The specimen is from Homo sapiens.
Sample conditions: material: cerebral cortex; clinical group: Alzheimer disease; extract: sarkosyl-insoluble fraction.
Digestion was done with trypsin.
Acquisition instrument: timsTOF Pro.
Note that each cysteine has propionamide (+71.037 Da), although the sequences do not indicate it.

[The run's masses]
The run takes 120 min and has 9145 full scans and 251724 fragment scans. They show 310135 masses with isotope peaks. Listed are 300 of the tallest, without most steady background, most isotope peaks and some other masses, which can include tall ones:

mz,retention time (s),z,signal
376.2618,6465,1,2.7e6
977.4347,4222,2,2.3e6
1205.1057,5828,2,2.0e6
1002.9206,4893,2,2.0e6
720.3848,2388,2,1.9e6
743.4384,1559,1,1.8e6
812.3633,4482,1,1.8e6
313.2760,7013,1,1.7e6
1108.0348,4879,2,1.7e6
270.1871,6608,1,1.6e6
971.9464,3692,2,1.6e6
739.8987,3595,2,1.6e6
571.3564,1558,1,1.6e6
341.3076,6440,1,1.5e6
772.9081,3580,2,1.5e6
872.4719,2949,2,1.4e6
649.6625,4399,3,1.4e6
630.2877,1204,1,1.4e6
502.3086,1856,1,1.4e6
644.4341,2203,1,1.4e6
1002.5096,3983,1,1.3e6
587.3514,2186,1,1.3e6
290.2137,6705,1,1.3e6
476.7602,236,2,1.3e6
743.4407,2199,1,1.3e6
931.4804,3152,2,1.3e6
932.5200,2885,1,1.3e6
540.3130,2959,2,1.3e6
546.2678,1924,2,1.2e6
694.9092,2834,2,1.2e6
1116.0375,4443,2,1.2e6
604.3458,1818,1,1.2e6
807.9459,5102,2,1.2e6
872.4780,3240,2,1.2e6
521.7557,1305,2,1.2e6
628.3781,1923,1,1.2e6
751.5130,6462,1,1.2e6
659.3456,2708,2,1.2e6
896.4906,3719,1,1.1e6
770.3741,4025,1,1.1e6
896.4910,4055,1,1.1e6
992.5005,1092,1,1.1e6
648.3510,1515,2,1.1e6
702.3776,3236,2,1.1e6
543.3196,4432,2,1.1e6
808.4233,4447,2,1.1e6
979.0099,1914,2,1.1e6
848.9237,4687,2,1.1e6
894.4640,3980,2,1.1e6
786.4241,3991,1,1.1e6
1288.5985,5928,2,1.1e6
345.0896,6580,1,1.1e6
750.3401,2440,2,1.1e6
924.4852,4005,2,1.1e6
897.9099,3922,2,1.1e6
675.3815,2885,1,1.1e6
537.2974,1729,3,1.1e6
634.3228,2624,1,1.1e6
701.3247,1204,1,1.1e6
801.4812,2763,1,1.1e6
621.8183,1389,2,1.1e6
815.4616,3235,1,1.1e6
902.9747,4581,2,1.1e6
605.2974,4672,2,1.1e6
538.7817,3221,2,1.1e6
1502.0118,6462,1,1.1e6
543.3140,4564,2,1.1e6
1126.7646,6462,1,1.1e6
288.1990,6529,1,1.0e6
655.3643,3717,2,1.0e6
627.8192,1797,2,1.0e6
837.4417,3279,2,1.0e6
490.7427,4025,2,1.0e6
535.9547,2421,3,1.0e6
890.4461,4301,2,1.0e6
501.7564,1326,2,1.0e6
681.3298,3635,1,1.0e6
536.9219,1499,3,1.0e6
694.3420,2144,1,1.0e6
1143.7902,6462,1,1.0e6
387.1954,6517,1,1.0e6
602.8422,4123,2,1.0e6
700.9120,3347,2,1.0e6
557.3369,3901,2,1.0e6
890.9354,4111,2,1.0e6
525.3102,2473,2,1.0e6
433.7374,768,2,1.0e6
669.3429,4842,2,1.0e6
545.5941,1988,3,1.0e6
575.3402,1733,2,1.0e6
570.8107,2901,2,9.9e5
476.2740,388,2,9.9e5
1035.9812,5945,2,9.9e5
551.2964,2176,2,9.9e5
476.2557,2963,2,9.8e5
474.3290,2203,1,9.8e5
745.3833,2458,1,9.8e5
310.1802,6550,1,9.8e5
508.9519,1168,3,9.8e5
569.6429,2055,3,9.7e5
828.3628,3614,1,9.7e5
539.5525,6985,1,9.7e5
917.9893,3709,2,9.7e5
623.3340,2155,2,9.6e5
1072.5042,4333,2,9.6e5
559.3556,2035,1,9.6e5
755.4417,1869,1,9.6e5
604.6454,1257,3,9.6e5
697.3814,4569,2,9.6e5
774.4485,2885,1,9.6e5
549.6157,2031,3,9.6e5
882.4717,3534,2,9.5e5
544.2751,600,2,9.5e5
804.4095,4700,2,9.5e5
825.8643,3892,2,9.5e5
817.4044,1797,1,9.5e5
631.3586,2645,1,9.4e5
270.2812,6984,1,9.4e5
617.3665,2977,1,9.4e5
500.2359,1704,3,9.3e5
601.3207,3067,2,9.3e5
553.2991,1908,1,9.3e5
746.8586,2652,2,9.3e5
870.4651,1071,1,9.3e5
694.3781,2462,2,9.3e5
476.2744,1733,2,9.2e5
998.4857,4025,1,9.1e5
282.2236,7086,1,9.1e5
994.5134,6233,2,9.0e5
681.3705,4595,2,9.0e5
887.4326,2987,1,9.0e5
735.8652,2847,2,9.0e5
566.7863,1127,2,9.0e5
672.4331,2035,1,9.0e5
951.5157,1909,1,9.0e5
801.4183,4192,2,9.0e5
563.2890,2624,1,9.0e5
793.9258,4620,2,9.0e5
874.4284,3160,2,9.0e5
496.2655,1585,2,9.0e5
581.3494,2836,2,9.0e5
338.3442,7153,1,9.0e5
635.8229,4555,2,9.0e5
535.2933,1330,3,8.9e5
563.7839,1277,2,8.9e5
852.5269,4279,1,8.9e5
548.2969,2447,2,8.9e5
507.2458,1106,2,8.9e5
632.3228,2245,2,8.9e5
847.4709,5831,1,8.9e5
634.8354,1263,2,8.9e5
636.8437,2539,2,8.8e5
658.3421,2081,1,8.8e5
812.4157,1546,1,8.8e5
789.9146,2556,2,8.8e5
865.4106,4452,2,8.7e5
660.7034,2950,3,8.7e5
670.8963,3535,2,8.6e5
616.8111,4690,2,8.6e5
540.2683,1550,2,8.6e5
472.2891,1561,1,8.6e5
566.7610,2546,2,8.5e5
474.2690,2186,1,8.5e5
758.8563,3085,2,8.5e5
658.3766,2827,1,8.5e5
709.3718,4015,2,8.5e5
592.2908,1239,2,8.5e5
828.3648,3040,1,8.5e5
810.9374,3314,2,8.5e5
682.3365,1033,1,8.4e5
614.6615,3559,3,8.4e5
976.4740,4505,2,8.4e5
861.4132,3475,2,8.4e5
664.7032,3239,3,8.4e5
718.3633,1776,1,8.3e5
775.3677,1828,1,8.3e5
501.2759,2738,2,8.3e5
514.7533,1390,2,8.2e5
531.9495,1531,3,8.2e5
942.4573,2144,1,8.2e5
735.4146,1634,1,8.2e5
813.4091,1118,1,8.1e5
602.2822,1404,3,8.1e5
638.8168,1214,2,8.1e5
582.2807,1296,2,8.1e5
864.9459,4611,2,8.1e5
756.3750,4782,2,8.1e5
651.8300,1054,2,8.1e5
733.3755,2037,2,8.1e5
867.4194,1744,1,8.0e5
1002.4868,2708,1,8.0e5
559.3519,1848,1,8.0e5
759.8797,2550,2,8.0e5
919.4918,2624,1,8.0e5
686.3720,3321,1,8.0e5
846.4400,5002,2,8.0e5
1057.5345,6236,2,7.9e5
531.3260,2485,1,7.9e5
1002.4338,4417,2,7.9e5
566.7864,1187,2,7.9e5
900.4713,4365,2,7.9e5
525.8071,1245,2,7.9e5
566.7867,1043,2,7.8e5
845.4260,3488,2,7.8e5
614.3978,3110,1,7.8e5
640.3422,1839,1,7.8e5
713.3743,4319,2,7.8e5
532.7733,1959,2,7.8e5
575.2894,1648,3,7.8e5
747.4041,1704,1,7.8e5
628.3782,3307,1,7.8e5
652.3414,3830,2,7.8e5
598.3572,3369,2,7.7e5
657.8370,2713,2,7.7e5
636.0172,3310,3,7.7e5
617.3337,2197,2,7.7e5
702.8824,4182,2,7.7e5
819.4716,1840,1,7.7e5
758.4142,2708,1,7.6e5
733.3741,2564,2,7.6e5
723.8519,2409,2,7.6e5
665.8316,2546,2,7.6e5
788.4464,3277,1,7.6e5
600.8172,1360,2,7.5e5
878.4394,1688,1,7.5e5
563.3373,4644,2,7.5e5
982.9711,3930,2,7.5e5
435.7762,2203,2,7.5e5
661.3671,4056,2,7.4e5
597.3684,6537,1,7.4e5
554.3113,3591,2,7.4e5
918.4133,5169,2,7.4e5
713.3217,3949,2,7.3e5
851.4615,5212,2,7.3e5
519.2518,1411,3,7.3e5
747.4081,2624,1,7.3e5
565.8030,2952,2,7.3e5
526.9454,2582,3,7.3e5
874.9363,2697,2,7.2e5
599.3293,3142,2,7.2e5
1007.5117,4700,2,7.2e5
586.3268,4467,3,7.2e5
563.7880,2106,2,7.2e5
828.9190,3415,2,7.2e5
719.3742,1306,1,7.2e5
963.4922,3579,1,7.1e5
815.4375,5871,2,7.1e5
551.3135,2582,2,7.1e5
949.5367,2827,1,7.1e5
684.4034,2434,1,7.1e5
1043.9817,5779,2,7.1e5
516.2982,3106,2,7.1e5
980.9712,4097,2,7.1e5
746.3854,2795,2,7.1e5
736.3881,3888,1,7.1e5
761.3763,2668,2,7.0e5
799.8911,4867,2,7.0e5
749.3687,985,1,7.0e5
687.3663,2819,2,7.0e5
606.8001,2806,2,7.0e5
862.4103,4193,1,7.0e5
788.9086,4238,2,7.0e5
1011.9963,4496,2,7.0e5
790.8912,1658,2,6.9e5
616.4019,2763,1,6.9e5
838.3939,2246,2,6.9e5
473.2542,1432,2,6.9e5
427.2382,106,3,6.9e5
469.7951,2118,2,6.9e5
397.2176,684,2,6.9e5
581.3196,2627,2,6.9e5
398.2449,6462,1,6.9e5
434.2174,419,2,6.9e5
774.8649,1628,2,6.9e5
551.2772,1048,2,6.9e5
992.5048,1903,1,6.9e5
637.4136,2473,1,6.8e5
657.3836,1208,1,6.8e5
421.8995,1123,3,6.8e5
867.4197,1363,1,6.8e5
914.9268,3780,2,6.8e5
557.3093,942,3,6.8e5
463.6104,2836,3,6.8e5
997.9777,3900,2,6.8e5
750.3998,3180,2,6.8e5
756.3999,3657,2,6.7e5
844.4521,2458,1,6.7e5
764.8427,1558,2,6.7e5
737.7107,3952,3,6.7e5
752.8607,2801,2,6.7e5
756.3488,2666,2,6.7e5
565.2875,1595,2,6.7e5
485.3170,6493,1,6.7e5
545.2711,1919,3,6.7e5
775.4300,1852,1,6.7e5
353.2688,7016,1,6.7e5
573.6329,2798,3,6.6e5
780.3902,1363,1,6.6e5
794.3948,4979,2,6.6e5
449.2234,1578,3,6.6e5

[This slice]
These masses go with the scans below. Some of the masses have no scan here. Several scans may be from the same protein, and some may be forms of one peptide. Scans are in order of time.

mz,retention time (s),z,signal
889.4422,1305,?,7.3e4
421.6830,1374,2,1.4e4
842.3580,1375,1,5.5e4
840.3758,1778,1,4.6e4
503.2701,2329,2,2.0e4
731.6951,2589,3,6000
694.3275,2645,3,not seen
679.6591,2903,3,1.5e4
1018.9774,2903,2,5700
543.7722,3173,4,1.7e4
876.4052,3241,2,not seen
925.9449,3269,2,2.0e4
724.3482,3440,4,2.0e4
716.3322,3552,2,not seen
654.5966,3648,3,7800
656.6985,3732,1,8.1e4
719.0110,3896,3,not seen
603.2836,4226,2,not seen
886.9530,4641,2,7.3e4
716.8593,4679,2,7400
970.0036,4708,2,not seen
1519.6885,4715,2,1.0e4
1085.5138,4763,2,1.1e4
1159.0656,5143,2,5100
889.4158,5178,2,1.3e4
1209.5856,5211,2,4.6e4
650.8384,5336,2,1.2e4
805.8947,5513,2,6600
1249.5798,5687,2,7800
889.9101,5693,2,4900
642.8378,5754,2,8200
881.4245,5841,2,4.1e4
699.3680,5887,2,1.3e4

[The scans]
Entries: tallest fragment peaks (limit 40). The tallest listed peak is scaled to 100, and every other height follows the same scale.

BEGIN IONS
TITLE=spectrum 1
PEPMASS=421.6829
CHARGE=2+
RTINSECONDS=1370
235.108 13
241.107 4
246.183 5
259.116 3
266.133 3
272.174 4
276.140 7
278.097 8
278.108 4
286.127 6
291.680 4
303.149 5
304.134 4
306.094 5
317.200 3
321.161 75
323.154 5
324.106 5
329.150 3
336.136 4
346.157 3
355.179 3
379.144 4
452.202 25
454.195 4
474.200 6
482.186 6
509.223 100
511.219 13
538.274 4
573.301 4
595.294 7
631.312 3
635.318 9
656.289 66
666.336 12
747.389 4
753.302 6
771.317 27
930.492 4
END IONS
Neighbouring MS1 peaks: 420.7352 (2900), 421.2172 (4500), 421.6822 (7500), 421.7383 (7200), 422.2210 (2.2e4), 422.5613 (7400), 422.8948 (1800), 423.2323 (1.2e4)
Peak labels: 321.161 y2+, 452.202 y3+, 509.223 y4+, 656.289 y5+, 771.317 y6+, 303.149 y2-H2O+, 304.134 y2-NH3+, 753.302 y6-H2O+, 306.094 int(MC), 336.136 int(FGM)
Best match: ADFGMCK [confident, 99%]

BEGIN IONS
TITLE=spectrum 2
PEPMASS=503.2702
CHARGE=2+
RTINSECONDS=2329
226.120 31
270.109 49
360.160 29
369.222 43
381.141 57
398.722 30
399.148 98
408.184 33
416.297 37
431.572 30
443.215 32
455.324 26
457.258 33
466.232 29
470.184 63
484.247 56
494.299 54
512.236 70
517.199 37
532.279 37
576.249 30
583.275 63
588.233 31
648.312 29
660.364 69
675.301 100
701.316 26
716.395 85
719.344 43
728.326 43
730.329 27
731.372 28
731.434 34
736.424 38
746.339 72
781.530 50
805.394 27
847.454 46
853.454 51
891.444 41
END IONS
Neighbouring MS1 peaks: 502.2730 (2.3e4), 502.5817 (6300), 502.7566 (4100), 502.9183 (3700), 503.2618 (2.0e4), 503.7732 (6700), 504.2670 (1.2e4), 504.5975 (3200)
Peak labels: 494.299 y4+, 736.424 y6+, 847.454 y7+, 270.109 b3+, 399.148 b4+, 512.236 b5+, 675.301 b6+, 746.339 b7+, 381.141 b4-H2O+, 728.326 b7-H2O+
Best match: GTE[-18.0106]ELYAIK [tentative, 55%] / GT[-18.0106]EELYAIK [doubtful, 30%]

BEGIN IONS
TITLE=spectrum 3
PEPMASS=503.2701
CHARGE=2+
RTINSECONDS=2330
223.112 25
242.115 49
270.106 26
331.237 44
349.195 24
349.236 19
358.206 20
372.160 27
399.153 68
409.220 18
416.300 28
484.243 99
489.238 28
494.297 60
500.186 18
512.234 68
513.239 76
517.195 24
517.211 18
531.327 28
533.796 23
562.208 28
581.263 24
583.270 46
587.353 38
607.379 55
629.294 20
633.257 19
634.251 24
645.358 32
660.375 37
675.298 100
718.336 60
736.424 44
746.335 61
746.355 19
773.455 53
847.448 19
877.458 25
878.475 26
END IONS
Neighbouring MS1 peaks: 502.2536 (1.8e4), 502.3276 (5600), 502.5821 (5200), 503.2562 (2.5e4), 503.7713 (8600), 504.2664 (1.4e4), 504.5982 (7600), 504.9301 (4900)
Peak labels: 331.237 y3+, 494.297 y4+, 607.379 y5+, 736.424 y6+, 270.106 b3+, 399.153 b4+, 512.234 b5+, 675.298 b6+, 746.335 b7+, 847.448 y7-H2O+, 242.115 a3+, 484.243 a5+, 718.336 a7+
Best match: GT[-18.0106]EELYAIK [tentative, 50%] / GTE[-18.0106]ELYAIK [tentative, 40%]

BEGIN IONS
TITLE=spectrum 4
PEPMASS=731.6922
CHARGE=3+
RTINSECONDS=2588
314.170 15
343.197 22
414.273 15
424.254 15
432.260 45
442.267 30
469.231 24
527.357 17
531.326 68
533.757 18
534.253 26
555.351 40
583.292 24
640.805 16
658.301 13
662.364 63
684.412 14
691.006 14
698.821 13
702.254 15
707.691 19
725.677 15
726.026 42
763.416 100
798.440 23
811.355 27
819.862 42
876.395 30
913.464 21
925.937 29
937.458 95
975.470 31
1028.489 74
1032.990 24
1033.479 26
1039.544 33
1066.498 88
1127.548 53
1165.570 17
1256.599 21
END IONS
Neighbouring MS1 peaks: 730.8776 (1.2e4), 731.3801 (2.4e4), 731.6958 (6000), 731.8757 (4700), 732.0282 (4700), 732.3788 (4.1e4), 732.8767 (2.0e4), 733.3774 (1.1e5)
Peak labels: 432.260 y3+, 531.326 y4+, 662.364 y5+, 763.416 y6+, 937.458 y7+, 469.231 y7++, 1066.498 y8+, 533.757 y8++, 1165.570 y9+, 583.292 y9++, 640.805 y10++, 819.862 y13++, 876.395 y14++, 925.937 y15++, 975.470 y16++, 1032.990 y17++, 343.197 b3+, 442.267 b4+, 555.351 b5+, 798.440 b7+, 913.464 b8+, 1028.489 b9+, 1127.548 b10+, 1256.599 b11+, 811.355 y13-NH3++, 424.254 b4-H2O+, 414.273 a4+, 527.357 a5+, 725.677 precursor-H2O+++, 726.026 precursor-NH3+++, 314.170 int(DVV)
Best match: KDVVIQDDDVECTMVEKR [confident, 99%]

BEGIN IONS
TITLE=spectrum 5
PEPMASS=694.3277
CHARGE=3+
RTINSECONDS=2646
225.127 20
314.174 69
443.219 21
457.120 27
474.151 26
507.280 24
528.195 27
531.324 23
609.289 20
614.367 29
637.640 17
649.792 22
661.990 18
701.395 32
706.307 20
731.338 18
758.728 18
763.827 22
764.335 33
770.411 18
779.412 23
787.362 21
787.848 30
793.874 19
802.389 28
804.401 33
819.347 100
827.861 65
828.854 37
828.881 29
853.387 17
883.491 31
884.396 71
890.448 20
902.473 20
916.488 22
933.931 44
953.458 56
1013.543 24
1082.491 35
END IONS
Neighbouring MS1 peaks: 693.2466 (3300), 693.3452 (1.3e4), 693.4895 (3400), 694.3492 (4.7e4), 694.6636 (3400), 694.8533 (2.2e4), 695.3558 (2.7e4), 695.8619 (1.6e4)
Peak labels: 531.324 y4+, 779.412 y6+, 953.458 y7+, 1082.491 y8+, 706.307 y11++, 763.827 y12++, 827.861 y13++, 884.396 y14++, 933.931 y15++, 314.174 b3+, 819.347 y13-NH3++, 764.335 y12++ iso1
Best match: DVVIQDDDVECTM[+15.9949]VEKR [confident, 99%]

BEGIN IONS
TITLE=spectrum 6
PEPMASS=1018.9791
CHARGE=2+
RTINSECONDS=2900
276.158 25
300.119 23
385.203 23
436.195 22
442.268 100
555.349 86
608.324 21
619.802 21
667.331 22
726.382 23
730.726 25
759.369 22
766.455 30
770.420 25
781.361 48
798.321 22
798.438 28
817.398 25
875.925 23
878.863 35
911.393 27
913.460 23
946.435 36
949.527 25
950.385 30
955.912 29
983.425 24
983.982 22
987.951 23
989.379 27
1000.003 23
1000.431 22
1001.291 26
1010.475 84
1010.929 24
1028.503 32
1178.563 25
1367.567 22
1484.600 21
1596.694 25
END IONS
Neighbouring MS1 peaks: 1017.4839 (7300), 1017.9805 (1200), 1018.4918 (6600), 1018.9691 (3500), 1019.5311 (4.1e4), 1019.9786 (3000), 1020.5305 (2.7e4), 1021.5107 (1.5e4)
Compared with scan 4, the neutral mass is about 156.11 Da lighter. The peaks in common include scan 4's b4+, b5+, b7+, b8+ and b9+. Shifted by that mass: that scan's y7+ to 781.361 (y6+ here).
Peak labels: 276.158 y2+, 781.361 y6+, 442.268 b4+, 555.349 b5+, 798.438 b7+, 913.460 b8+, 1028.503 b9+, 946.435 y16-NH3++, 619.802 b11-H2O++, 1010.475 precursor-NH3++
Best match: KDVVIQDDDVECTMVEK [fairly confident, 90%]

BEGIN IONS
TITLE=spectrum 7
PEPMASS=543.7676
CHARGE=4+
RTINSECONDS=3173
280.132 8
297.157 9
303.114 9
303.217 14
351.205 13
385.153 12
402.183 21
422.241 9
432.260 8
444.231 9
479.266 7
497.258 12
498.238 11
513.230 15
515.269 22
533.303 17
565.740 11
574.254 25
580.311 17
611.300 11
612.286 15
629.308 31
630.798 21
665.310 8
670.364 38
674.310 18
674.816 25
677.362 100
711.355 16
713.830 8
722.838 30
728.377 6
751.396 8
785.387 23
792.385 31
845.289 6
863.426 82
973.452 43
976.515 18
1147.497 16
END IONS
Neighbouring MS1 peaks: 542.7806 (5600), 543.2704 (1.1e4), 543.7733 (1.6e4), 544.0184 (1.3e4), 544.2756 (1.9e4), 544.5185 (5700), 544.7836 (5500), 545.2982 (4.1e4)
Peak labels: 303.217 y2+, 432.260 y3+, 533.303 y4+, 670.364 y5+, 785.387 y6+, 973.452 y8+, 1147.497 y9+, 574.254 y9++, 630.798 y10++, 674.310 y11++, 722.838 y12++, 303.114 b2+, 402.183 b3+, 515.269 b4+, 629.308 b5+, 728.377 b6+, 565.740 y9-NH3++, 665.310 y11-H2O++, 713.830 y12-H2O++, 385.153 b3-NH3+, 497.258 b4-H2O+, 498.238 b4-NH3+, 611.300 b5-H2O+, 612.286 b5-NH3+, 711.355 b6-NH3+, 674.816 y11++ iso1
Best match: QCVINVPSLCGMDHTEKR [confident, 99%]

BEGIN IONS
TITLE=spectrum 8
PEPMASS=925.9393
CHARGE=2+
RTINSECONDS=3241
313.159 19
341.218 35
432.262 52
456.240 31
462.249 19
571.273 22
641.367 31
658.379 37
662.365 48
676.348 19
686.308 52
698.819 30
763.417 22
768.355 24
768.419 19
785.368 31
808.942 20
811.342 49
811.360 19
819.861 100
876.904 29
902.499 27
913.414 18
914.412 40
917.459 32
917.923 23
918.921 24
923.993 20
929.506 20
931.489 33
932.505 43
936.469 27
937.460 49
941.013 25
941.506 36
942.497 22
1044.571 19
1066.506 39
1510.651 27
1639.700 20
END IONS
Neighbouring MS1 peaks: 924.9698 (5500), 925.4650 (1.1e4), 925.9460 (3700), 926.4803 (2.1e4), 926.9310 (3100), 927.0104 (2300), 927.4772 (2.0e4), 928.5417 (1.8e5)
Relative to scan 4, the neutral mass is about 342.19 Da lighter. Recurring here: scan 4's y3+, y5+, y6+, y7+, y8+ and y13++. Moved by the same mass: scan 4's b7+ to 456.240 (b4+ here), b8+ to 571.273 (b5+ here), b9+ to 686.308 (b6+ here), b10+ to 785.368 (b7+ here), b11+ to 914.412 (b8+ here).
Peak labels: 432.262 y3+, 662.365 y5+, 763.417 y6+, 937.460 y7+, 1066.506 y8+, 1510.651 y12+, 819.861 y13++, 341.218 b3+, 456.240 b4+, 571.273 b5+, 686.308 b6+, 785.368 b7+, 914.412 b8+, 811.342 y13-NH3++
Best match: VIQDDDVECTMVEKR [confident, 99%]

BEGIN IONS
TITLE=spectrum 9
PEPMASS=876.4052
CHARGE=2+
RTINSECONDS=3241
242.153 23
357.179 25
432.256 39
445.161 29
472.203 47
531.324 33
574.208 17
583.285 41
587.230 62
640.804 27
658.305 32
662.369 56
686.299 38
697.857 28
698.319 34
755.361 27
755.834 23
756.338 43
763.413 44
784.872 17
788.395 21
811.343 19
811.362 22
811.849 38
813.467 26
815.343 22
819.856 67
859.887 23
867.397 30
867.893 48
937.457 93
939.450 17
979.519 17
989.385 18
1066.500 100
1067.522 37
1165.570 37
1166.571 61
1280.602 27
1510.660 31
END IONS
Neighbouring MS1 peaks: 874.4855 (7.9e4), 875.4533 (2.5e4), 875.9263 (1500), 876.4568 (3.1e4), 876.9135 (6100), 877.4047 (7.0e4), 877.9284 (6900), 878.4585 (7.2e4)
Relative to scan 8, the neutral mass is about 99.07 Da lighter. Shared peaks include that scan's y3+, y5+, y6+, y7+, y8+, y12+ and y13++. Shifted by that mass: that scan's b3+ to 242.153 (b2+ here), b4+ to 357.179 (b3+ here), b5+ to 472.203 (b4+ here), b6+ to 587.230 (b5+ here), b7+ to 686.299 (b6+ here).
Peak labels: 432.256 y3+, 531.324 y4+, 662.369 y5+, 763.413 y6+, 937.457 y7+, 1066.500 y8+, 1165.570 y9+, 583.285 y9++, 1280.602 y10+, 640.804 y10++, 698.319 y11++, 1510.660 y12+, 755.834 y12++, 819.856 y13++, 242.153 b2+, 357.179 b3+, 472.203 b4+, 587.230 b5+, 686.299 b6+, 815.343 b7+, 989.385 b8+, 811.343 y13-NH3++, 658.305 a6+, 867.397 precursor-H2O++, 867.893 precursor-NH3++
Best match: IQDDDVECTMVEKR [confident, 99%]

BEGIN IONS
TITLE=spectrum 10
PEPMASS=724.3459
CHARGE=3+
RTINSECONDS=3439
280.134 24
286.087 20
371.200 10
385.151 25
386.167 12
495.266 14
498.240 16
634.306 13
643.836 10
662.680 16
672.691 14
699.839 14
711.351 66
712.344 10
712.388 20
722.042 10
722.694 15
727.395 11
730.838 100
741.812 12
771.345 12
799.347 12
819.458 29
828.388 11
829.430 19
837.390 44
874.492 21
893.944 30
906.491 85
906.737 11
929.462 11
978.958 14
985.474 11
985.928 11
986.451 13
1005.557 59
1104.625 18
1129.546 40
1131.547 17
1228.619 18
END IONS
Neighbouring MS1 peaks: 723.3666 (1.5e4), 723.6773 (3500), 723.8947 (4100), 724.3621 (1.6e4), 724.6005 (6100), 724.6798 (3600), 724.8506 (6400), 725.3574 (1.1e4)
Peak labels: 730.838 y12++, 837.390 y14++, 286.087 b2+, 385.151 b3+, 498.240 b4+, 711.351 b6+, 828.388 y14-H2O++
Best match: [-17.0265]-QCVINVPSLCGM[+15.9949]DHTEKR [tentative, 60%]

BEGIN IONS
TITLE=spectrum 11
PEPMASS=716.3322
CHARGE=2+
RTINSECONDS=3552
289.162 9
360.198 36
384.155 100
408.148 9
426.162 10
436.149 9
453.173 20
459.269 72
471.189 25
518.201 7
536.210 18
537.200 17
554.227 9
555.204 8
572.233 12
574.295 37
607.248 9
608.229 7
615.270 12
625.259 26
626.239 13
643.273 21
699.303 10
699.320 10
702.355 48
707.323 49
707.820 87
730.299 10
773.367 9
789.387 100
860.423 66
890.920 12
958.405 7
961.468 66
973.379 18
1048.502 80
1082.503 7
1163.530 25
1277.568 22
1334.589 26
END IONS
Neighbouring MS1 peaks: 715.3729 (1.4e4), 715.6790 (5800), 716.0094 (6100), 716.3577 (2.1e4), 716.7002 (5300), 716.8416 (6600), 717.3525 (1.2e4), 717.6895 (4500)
Peak labels: 289.162 y2+, 360.198 y3+, 459.269 y4+, 574.295 y5+, 702.355 y6+, 789.387 y7+, 860.423 y8+, 961.468 y9+, 1048.502 y10+, 1163.530 y11+, 1277.568 y12+, 1334.589 y13+, 384.155 b4+, 471.189 b5+, 572.233 b6+, 643.273 b7+, 730.299 b8+, 973.379 b10+, 453.173 b5-H2O+, 554.227 b6-H2O+, 555.204 b6-NH3+, 625.259 b7-H2O+, 626.239 b7-NH3+, 615.270 a7+, 707.323 precursor-H2O++, 707.820 precursor-NH3++
Best match: PGNDSTASQDVANR [confident, 99%]

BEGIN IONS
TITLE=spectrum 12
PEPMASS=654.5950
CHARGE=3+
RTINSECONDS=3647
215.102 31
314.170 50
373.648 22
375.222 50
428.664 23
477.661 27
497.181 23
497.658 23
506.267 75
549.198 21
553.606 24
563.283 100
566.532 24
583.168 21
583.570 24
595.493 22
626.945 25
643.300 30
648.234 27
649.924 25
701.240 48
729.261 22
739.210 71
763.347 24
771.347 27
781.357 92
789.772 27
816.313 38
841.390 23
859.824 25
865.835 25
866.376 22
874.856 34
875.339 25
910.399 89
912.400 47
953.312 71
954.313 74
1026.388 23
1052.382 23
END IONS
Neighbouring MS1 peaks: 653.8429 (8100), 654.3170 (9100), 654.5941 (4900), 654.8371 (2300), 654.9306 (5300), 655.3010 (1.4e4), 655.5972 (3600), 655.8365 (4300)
Peak labels: 375.222 y3+, 506.267 y4+, 781.357 y6+, 910.399 y7+, 215.102 b2+, 314.170 b3+, 953.312 b8+, 1052.382 b9+, 763.347 y6-H2O+, 865.835 y14-NH3++, 954.313 b8+ iso1
Best match: DVVIQDDDVECTMVEK with an iron(III) ion in place of three protons (+52.911 Da) (unlocalised) [tentative, 40%]

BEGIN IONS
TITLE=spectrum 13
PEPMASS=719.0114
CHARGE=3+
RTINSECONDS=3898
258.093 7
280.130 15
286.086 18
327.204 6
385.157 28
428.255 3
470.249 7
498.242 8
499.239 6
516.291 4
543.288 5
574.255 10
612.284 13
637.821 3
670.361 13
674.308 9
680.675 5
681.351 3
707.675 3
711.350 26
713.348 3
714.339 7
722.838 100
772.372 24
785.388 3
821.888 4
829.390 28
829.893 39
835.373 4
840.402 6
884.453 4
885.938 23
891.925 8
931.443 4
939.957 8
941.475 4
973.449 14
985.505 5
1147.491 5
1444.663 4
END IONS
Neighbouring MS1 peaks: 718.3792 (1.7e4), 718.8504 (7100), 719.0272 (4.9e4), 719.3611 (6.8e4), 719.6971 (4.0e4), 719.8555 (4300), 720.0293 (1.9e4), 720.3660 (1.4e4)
Compared with scan 7, this peptide measures about 17.03 Da lighter. Recurring here: that scan's y5+, y6+, y8+, y9+, y9++, y11++ and y12++. Moved by the same mass: scan 7's b2+ to 286.086, b3+ to 385.157, b4+ to 498.242, b5+ to 612.284, b6+ to 711.350.
Peak labels: 670.361 y5+, 785.388 y6+, 973.449 y8+, 1147.491 y9+, 574.255 y9++, 674.308 y11++, 1444.663 y12+, 722.838 y12++, 772.372 y13++, 829.390 y14++, 885.938 y15++, 286.086 b2+, 385.157 b3+, 498.242 b4+, 612.284 b5+, 711.350 b6+, 258.093 a2+, 327.204 int(VIN), 829.893 y14++ iso1
Best match: [-17.0265]-QCVINVPSLCGMDHTEKR [confident, 99%]

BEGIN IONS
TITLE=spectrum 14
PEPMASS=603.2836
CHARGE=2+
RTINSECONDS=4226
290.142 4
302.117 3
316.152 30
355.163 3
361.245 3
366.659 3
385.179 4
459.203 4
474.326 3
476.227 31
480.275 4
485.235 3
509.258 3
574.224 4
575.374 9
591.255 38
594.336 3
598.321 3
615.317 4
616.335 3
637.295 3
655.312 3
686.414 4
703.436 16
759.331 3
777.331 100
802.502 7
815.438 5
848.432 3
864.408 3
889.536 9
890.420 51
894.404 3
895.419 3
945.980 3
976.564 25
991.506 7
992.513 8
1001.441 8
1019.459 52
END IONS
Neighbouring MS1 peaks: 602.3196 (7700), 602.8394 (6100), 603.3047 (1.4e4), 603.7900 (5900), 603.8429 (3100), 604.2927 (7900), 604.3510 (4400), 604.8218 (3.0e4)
Peak labels: 476.227 y3+, 591.255 y4+, 777.331 y5+, 890.420 y6+, 1019.459 y7+, 316.152 b3+, 615.317 b5+, 459.203 y3-NH3+, 574.224 y4-NH3+, 759.331 y5-H2O+, 302.117 int(WD)
Best match: SVEIWDWDR [confident, 99%]

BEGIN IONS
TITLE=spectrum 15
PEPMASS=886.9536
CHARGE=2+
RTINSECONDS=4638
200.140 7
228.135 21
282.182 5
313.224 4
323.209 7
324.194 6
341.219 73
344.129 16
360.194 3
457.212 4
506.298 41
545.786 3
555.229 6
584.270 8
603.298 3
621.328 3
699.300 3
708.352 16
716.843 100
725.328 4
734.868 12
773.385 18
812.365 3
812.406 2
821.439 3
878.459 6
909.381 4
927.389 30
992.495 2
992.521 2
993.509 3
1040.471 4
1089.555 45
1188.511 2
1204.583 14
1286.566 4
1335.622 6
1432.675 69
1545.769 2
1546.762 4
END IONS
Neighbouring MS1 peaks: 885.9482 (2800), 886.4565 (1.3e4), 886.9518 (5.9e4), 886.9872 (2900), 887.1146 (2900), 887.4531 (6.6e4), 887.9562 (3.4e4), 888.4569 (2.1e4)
Peak labels: 506.298 y4+, 621.328 y5+, 708.352 y6+, 821.439 y7+, 878.459 y8+, 992.495 y9+, 1089.555 y10+, 1204.583 y11+, 1335.622 y12+, 1432.675 y13+, 716.843 y13++, 1545.769 y14+, 773.385 y14++, 228.135 b2+, 341.219 b3+, 323.209 b3-H2O+, 324.194 b3-NH3+, 200.140 a2+, 313.224 a3+, 344.129 int(PMD), 360.194 int(PYV), 457.212 int(IPMD), 584.270 int(PNGLSD), 1546.762 y14+ iso1
Best match: NLIPMDPNGLSDPYVK [confident, 99%]

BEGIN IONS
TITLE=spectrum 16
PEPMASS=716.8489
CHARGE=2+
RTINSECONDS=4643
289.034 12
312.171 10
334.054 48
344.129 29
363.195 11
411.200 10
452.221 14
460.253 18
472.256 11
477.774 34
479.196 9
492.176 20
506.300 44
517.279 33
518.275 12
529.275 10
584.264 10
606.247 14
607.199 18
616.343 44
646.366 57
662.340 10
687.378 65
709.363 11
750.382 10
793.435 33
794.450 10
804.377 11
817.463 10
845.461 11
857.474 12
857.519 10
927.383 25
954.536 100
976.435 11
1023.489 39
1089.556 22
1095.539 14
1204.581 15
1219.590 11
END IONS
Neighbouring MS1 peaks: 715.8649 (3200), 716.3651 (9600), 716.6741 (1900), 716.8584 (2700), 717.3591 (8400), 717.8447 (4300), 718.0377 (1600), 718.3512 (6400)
Relative to scan 15, the neutral mass is about 340.21 Da lighter. Recurring here: that scan's y4+, y10+ and y11+.
Peak labels: 506.300 y4+, 1089.556 y10+, 1204.581 y11+, 344.129 b3+, 927.383 b9+
Best match: PMDPNGLSDPYVK [tentative, 60%]

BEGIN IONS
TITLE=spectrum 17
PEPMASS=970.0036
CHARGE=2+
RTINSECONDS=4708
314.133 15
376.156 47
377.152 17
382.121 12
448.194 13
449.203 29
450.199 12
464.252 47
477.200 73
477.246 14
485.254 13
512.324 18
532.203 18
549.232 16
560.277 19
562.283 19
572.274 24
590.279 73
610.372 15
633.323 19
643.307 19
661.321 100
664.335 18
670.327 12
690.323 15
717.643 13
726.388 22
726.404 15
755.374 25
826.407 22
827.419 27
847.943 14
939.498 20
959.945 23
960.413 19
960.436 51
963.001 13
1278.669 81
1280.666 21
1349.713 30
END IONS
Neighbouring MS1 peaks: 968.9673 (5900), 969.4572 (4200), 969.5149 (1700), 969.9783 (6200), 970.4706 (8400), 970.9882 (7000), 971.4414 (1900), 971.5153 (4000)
Peak labels: 464.252 y4+, 755.374 y6+, 826.407 y7+, 939.498 y8+, 1278.669 y11+, 1349.713 y12+, 314.133 b3+, 477.200 b4+, 590.279 b5+, 661.321 b6+, 572.274 b5-H2O+, 643.307 b6-H2O+, 449.203 a4+, 633.323 a6+
Best match: TPDYIAPEIIAYQPYGK [confident, 99%]

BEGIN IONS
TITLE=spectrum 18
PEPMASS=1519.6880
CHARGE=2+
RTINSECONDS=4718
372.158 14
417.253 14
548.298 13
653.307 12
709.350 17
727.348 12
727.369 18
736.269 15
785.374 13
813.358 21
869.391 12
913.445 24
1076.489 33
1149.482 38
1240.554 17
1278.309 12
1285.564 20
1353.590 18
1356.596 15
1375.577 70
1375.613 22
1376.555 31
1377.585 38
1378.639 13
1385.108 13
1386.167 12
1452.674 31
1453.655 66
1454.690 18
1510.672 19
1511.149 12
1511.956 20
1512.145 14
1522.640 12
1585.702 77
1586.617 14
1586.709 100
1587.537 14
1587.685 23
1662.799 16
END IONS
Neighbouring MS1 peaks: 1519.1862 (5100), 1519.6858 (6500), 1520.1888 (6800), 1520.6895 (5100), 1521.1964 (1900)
Peak labels: 417.253 y3+, 1149.482 y10+, 1375.577 y12+, 1585.702 y14+, 727.369 b6+, 1076.489 b9+, 1353.590 b11+, 1452.674 b12+, 1662.799 b14+, 1453.655 y25-H2O++, 709.350 b6-H2O+, 1510.672 precursor-NH3++, 1586.709 y14+ iso1
Best match: LLNQEEGEYYNVPIPEGDEEGNMELR via the M+1 peak [tentative, 45%] / LLNQEEGEYYN[+0.9840]VPIPEGDEEGNMELR [doubtful, 10%]

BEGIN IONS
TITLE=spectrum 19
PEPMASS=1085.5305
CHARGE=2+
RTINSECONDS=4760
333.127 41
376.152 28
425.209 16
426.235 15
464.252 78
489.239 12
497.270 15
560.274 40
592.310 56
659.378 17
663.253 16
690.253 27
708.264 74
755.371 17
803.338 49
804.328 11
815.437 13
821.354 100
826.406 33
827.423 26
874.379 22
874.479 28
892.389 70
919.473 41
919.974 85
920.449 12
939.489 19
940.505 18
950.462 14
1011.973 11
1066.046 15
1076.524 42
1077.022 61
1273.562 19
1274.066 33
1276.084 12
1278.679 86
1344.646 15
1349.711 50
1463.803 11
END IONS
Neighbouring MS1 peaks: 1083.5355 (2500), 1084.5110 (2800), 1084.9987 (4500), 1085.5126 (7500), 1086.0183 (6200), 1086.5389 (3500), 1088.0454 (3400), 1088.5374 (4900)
Against scan 17, the neutral mass is about 231.05 Da heavier. The peaks in common include that scan's y4+, y6+, y7+, y8+, y11+ and y12+. Shifted by that mass: scan 17's b4+ to 708.264 (b6+ here), b6+ to 892.389 (b8+ here).
Peak labels: 464.252 y4+, 592.310 y5+, 755.371 y6+, 826.406 y7+, 939.489 y8+, 1278.679 y11+, 1349.711 y12+, 919.473 y16++, 333.127 b3+, 708.264 b6+, 821.354 b7+, 892.389 b8+, 1344.646 b12+, 690.253 b6-H2O+, 803.338 b7-H2O+, 874.379 b8-H2O+, 1076.524 precursor-H2O++, 1077.022 precursor-NH3++, 376.152 int(PDY), 560.274 int(PDYIA), 919.974 y16++ iso1
Best match: CGTPDYIAPEIIAYQPYGK [confident, 99%]

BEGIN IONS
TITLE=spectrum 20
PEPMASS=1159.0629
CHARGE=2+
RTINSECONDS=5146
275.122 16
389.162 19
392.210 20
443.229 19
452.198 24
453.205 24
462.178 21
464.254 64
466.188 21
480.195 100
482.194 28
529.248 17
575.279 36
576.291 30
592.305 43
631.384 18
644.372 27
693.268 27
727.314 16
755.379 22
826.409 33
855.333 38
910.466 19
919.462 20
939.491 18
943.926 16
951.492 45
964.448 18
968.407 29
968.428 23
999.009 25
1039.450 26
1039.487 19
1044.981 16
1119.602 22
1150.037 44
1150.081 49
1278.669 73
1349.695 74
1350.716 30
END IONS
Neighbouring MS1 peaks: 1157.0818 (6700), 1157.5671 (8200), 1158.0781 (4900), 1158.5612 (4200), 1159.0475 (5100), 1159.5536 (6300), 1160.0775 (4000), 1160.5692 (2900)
Compared with scan 19, the neutral mass is about 147.06 Da heavier. Recurring here: scan 19's y4+, y5+, y6+, y7+, y8+, y11+, y12+ and y16++. Shifted by that mass: scan 19's b3+ to 480.195 (b4+ here), b6+ to 855.333 (b7+ here), b7+ to 968.428 (b8+ here), b8+ to 1039.450 (b9+ here).
Peak labels: 464.254 y4+, 592.305 y5+, 755.379 y6+, 826.409 y7+, 939.491 y8+, 1278.669 y11+, 1349.695 y12+, 919.462 y16++, 480.195 b4+, 855.333 b7+, 968.428 b8+, 1039.450 b9+, 575.279 y5-NH3+, 910.466 y16-H2O++, 462.178 b4-H2O+, 452.198 a4+, 1150.037 precursor-H2O++
Best match: FCGTPDYIAPEIIAYQPYGK [fairly confident, 90%]

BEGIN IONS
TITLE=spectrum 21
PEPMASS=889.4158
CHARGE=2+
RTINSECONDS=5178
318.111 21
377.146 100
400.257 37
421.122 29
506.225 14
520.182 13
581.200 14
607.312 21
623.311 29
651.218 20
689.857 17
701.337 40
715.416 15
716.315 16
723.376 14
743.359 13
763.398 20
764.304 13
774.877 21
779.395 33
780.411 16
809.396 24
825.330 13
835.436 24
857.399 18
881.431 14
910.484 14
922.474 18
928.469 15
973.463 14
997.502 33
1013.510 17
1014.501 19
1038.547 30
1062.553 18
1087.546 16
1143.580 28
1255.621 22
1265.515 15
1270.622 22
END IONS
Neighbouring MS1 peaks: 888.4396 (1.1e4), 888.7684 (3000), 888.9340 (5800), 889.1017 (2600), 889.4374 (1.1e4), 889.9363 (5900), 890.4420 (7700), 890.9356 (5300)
Peak labels: 607.312 y5+, 763.398 y7+, 910.484 y8+, 997.502 y9+, 701.337 y13++, 774.877 y14++, 377.146 b3+, 581.200 b5+, 651.218 b6-NH3+, 764.304 b7-NH3+
Best match: NDFM[+15.9949]GSLSFGVSELMK [fairly confident, 85%]

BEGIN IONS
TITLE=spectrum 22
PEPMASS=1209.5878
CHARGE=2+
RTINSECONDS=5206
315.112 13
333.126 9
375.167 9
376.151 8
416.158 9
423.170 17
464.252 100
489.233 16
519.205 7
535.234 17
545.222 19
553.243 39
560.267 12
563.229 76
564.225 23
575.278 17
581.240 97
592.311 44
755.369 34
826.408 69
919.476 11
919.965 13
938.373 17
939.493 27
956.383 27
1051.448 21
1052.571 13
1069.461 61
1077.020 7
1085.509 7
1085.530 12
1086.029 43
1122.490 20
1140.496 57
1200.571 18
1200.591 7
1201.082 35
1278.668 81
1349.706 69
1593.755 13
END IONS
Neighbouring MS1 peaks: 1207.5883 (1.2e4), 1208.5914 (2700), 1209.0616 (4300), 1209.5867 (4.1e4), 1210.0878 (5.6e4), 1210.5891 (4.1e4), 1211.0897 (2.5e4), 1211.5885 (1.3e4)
Relative to scan 20, the neutral mass is about 101.05 Da heavier. The peaks in common include that scan's y4+, y5+, y6+, y7+, y8+, y11+, y12+ and y16++. Moved by the same mass: scan 20's b4+ to 581.240 (b5+ here), b7+ to 956.383 (b8+ here), b8+ to 1069.461 (b9+ here), b9+ to 1140.496 (b10+ here).
Peak labels: 464.252 y4+, 592.311 y5+, 755.369 y6+, 826.408 y7+, 939.493 y8+, 1052.571 y9+, 1278.668 y11+, 1349.706 y12+, 919.476 y16++, 1085.530 y19++, 423.170 b3+, 581.240 b5+, 956.383 b8+, 1069.461 b9+, 1140.496 b10+, 575.278 y5-NH3+, 1077.020 y19-NH3++, 563.229 b5-H2O+, 938.373 b8-H2O+, 1051.448 b9-H2O+, 1122.490 b10-H2O+, 553.243 a5+, 1200.591 precursor-H2O++, 1201.082 precursor-NH3++, 376.151 int(PDY), 489.233 int(PDYI), 560.267 int(PDYIA)
Best match: TFCGTPDYIAPEIIAYQPYGK [confident, 99%]

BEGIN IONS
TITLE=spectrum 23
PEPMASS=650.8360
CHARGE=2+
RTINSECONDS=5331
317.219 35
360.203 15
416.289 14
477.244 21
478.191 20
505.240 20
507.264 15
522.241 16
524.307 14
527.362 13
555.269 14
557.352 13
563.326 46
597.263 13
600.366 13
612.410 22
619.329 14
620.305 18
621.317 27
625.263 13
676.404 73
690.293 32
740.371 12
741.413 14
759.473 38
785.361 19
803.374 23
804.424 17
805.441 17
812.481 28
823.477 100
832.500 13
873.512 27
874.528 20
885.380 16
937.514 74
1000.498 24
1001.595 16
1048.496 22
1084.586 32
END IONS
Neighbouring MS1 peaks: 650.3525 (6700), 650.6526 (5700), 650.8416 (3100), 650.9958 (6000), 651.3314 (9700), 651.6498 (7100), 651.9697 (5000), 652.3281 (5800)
Peak labels: 317.219 y3+, 416.289 y4+, 563.326 y5+, 676.404 y6+, 823.477 y7+, 937.514 y8+, 1084.586 y9+, 478.191 b4+, 625.263 b5+, 885.380 b7+, 612.410 y6-CH4SO+, 759.473 y7-CH4SO+, 507.264 int(FLM[+15.9949]V), 522.241 int(NFLM[+15.9949])
Best match: TDFNFLM[+15.9949]VLGK [confident, 99%]

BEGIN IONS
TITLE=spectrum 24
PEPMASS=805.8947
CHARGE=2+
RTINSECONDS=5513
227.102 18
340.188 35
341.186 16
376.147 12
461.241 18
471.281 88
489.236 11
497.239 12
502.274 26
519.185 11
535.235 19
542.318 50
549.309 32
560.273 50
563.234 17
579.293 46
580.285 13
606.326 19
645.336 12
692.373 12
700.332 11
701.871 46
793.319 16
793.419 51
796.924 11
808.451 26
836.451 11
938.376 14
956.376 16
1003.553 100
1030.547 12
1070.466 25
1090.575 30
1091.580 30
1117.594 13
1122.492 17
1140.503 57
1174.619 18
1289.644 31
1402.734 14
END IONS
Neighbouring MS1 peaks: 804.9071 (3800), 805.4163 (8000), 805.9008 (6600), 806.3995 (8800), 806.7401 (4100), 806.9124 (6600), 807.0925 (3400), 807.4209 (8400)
Peak labels: 471.281 y4+, 542.318 y5+, 1030.547 y9+, 793.319 b7+, 956.376 b8+, 1140.503 b10+, 563.234 b5-H2O+, 938.376 b8-H2O+, 1122.492 b10-H2O+, 340.188 int(PEI), 489.236 int(PDYI), 560.273 int(PDYIA)
Best match: TFCGTPDYIAPEII [tentative, 45%] / TFCGTPDYIAPEIL [tentative, 45%]

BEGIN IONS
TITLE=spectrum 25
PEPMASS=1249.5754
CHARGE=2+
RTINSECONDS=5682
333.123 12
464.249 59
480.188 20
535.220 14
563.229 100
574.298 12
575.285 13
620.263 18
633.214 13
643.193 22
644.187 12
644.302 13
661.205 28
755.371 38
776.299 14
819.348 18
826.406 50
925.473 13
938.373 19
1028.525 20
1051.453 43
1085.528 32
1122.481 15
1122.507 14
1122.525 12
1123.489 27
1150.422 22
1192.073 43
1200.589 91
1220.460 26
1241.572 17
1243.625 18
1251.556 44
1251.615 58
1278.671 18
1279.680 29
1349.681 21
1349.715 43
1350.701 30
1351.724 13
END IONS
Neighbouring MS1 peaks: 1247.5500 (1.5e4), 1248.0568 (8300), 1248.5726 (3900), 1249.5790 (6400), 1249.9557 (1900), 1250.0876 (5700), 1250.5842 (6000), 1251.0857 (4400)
Relative to scan 22, the neutral mass is about 79.98 Da heavier. The peaks in common include that scan's y4+, y6+, y7+, y11+, y12+ and y19++. Moved by the same mass: that scan's b5+ to 661.205, b10+ to 1220.460.
Peak labels: 464.249 y4+, 755.371 y6+, 826.406 y7+, 1278.671 y11+, 1349.715 y12+, 1085.528 y19++, 661.205 b5+, 1220.460 b10+, 575.285 y5-NH3+, 563.229 b5-H3PO4+, 643.193 b5-H2O+, 938.373 b8-H3PO4+, 1051.453 b9-H3PO4+, 1122.481 b10-H3PO4+, 633.214 a5+, 1200.589 precursor-H3PO4++, 333.123 int(CGT), 480.188 int(FCGT)
Best match: T[+79.9663]FCGTPDYIAPEIIAYQPYGK [tentative, 60%] / TFCGT[+79.9663]PDYIAPEIIAYQPYGK [doubtful, 30%]

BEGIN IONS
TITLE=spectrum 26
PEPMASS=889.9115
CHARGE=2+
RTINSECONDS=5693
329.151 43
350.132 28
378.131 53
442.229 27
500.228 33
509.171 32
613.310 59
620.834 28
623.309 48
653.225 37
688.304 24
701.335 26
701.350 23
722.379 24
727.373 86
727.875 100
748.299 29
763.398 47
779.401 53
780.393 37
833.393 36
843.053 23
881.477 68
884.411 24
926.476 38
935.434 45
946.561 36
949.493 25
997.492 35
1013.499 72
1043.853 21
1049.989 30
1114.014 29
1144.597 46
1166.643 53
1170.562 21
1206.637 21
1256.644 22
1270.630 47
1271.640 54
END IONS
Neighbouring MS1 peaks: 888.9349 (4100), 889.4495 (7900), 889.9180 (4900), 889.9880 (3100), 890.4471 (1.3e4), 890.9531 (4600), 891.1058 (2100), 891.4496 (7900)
Peak labels: 623.309 y5+, 722.379 y6+, 779.401 y7+, 926.476 y8+, 1013.499 y9+, 1270.630 y12+, 701.335 y13++, 378.131 b3+, 509.171 b4+, 653.225 b6+, 1206.637 y12-CH4SO+, 748.299 b7-H2O+, 350.132 a3+, 1271.640 y12+ iso1
Best match: N[+0.9840]DFMGSLSFGVSELM[+15.9949]K [fairly confident, 95%]

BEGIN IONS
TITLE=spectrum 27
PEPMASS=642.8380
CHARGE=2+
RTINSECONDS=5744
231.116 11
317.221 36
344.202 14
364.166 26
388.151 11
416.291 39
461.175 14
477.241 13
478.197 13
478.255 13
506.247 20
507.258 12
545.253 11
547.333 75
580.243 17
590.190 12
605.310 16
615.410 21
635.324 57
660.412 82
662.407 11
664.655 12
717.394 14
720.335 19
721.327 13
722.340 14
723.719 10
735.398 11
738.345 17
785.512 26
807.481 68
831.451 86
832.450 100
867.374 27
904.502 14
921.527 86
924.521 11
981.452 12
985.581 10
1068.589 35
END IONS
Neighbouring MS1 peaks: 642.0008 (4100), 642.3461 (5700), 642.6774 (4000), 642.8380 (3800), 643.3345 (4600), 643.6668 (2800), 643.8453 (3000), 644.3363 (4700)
Against scan 23, the neutral mass is about 16.00 Da lighter. Shared peaks include that scan's b4+, y3+ and y4+. Moved by the same mass: that scan's y5+ to 547.333, y6+ to 660.412, y7+ to 807.481, y8+ to 921.527, y9+ to 1068.589.
Peak labels: 317.221 y3+, 416.291 y4+, 547.333 y5+, 660.412 y6+, 807.481 y7+, 921.527 y8+, 1068.589 y9+, 478.197 b4+, 738.345 b6+, 904.502 y8-NH3+, 461.175 b4-NH3+, 720.335 b6-H2O+, 721.327 b6-NH3+, 231.116 int(MV), 344.202 int(LMV), 506.247 int(NFLM)
Best match: TDFNFLMVLGK [confident, 99%]

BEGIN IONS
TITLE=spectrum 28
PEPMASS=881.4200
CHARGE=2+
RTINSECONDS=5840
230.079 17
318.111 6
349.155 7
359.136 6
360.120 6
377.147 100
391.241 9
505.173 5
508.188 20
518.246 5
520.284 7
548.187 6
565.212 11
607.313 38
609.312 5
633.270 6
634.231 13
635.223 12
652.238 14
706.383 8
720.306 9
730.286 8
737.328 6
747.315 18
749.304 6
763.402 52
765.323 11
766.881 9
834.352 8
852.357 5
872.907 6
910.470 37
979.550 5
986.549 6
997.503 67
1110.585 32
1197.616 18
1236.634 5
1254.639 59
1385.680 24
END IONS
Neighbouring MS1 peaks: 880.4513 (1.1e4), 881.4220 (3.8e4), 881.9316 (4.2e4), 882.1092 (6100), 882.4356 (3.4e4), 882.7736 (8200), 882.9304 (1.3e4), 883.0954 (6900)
Against scan 21, the neutral mass is about 15.99 Da lighter. Recurring here: that scan's b3+, y5+, y7+, y8+ and y9+. Shifted by that mass, divided by the ion's charge: that scan's b5+ to 565.212, y14++ to 766.881.
Peak labels: 391.241 y3+, 520.284 y4+, 607.313 y5+, 706.383 y6+, 763.402 y7+, 910.470 y8+, 997.503 y9+, 1110.585 y10+, 1197.616 y11+, 1254.639 y12+, 1385.680 y13+, 766.881 y14++, 230.079 b2+, 377.147 b3+, 508.188 b4+, 565.212 b5+, 652.238 b6+, 765.323 b7+, 852.357 b8+, 1236.634 y12-H2O+, 359.136 b3-H2O+, 360.120 b3-NH3+, 548.187 b5-NH3+, 634.231 b6-H2O+, 635.223 b6-NH3+, 747.315 b7-H2O+, 834.352 b8-H2O+, 349.155 a3+, 737.328 a7+, 872.907 precursor-NH3++
Best match: NDFMGSLSFGVSELMK [confident, 99%]

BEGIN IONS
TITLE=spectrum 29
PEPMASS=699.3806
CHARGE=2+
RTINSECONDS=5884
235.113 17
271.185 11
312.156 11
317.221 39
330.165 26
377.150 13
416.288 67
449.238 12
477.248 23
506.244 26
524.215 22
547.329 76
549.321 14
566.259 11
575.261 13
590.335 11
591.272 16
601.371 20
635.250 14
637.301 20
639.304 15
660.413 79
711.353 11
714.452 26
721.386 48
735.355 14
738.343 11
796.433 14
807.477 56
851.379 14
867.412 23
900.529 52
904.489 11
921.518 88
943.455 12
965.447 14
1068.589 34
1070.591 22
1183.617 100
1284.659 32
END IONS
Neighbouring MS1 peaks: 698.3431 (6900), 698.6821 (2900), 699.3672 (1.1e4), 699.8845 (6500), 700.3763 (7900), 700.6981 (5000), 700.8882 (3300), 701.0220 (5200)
Compared with scan 27, this peptide measures about 113.09 Da heavier. Recurring here: that scan's y3+, y4+, y5+, y6+, y7+, y8+ and y9+. Moved by the same mass: scan 27's b4+ to 591.272 (b5+ here).
Peak labels: 317.221 y3+, 416.288 y4+, 547.329 y5+, 660.413 y6+, 807.477 y7+, 921.518 y8+, 1068.589 y9+, 1183.617 y10+, 1284.659 y11+, 330.165 b3+, 591.272 b5+, 738.343 b6+, 904.489 y8-NH3+, 312.156 b3-H2O+, 965.447 b8-NH3+, 506.244 int(NFLM), 524.215 int(DFNF)
Best match: LTDFNFLMVLGK [confident, 99%]

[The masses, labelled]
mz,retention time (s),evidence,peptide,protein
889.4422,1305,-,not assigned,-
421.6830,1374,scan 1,ADFGMCK,PRKCA (or a close relative)
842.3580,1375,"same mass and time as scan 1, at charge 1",ADFGMCK,PRKCA (or a close relative)
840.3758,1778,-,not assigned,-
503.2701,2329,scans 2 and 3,GTE[-18.0106]ELYAIK (site uncertain),PRKCA
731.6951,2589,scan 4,KDVVIQDDDVECTMVEKR,PRKCA (or a close relative)
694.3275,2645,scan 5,DVVIQDDDVECTM[+15.9949]VEKR,PRKCA (or a close relative)
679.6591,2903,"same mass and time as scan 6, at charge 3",KDVVIQDDDVECTMVEK,PRKCA (or a close relative)
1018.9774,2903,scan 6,KDVVIQDDDVECTMVEK,PRKCA (or a close relative)
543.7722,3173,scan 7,QCVINVPSLCGMDHTEKR,PRKCA
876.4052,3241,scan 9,IQDDDVECTMVEKR,PRKCA (or a close relative)
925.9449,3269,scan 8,VIQDDDVECTMVEKR,PRKCA (or a close relative)
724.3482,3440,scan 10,[-17.0265]-QCVINVPSLCGM[+15.9949]DHTEKR (uncertain),"PRKCA, if the peptide is right"
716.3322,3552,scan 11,PGNDSTASQDVANR,PRKCA
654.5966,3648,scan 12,DVVIQDDDVECTMVEK + an iron(III) ion in place of three protons (+52.911 Da) (site open) (only a guess),"PRKCA (or a close relative), if the peptide is right"
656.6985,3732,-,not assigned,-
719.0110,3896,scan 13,[-17.0265]-QCVINVPSLCGMDHTEKR,PRKCA
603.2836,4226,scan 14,SVEIWDWDR,PRKCA
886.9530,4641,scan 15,NLIPMDPNGLSDPYVK,PRKCA (or a close relative)
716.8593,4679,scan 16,PMDPNGLSDPYVK (uncertain),"PRKCA (or a close relative), if the peptide is right"
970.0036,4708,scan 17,TPDYIAPEIIAYQPYGK,PRKCA (or a close relative)
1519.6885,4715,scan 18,LLNQEEGEYYNVPIPEGDEEGNMELR via the M+1 peak (only a guess),"PRKCA, if the peptide is right"
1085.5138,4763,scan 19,CGTPDYIAPEIIAYQPYGK,PRKCA (or a close relative)
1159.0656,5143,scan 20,FCGTPDYIAPEIIAYQPYGK,PRKCA (or a close relative)
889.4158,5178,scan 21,NDFM[+15.9949]GSLSFGVSELMK,PRKCA
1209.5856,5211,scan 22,TFCGTPDYIAPEIIAYQPYGK,PRKCA (or a close relative)
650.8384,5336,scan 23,TDFNFLM[+15.9949]VLGK,PRKCA (or a close relative)
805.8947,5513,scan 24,TFCGTPDYIAPEII (I or L uncertain),PRKCA (or a close relative)
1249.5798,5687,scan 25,T[+79.9663]FCGTPDYIAPEIIAYQPYGK (site uncertain),PRKCA (or a close relative)
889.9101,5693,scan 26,N[+0.9840]DFMGSLSFGVSELM[+15.9949]K,PRKCA
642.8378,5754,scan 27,TDFNFLMVLGK,PRKCA (or a close relative)
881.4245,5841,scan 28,NDFMGSLSFGVSELMK,PRKCA
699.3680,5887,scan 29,LTDFNFLMVLGK,PRKCA (or a close relative)

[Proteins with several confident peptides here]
- Scans 1, 2, 3, 4, 5, 6, 7, 8, 9, 11, 13, 14, 15, 17, 19, 20, 21, 22, 23, 24, 25, 26, 27, 28 and 29: 19 peptides of Protein kinase C alpha type (PRKCA, P17252). These scans cover residues 6-19, 142-159, 182-197, 241-249, 253-268, 336-347, 360-368, 372-389, 480-486 and 497-517 of its 672 residues. 14 of the peptides could also come from a close relative. Scans 10, 12, 16 and 18 may belong here too.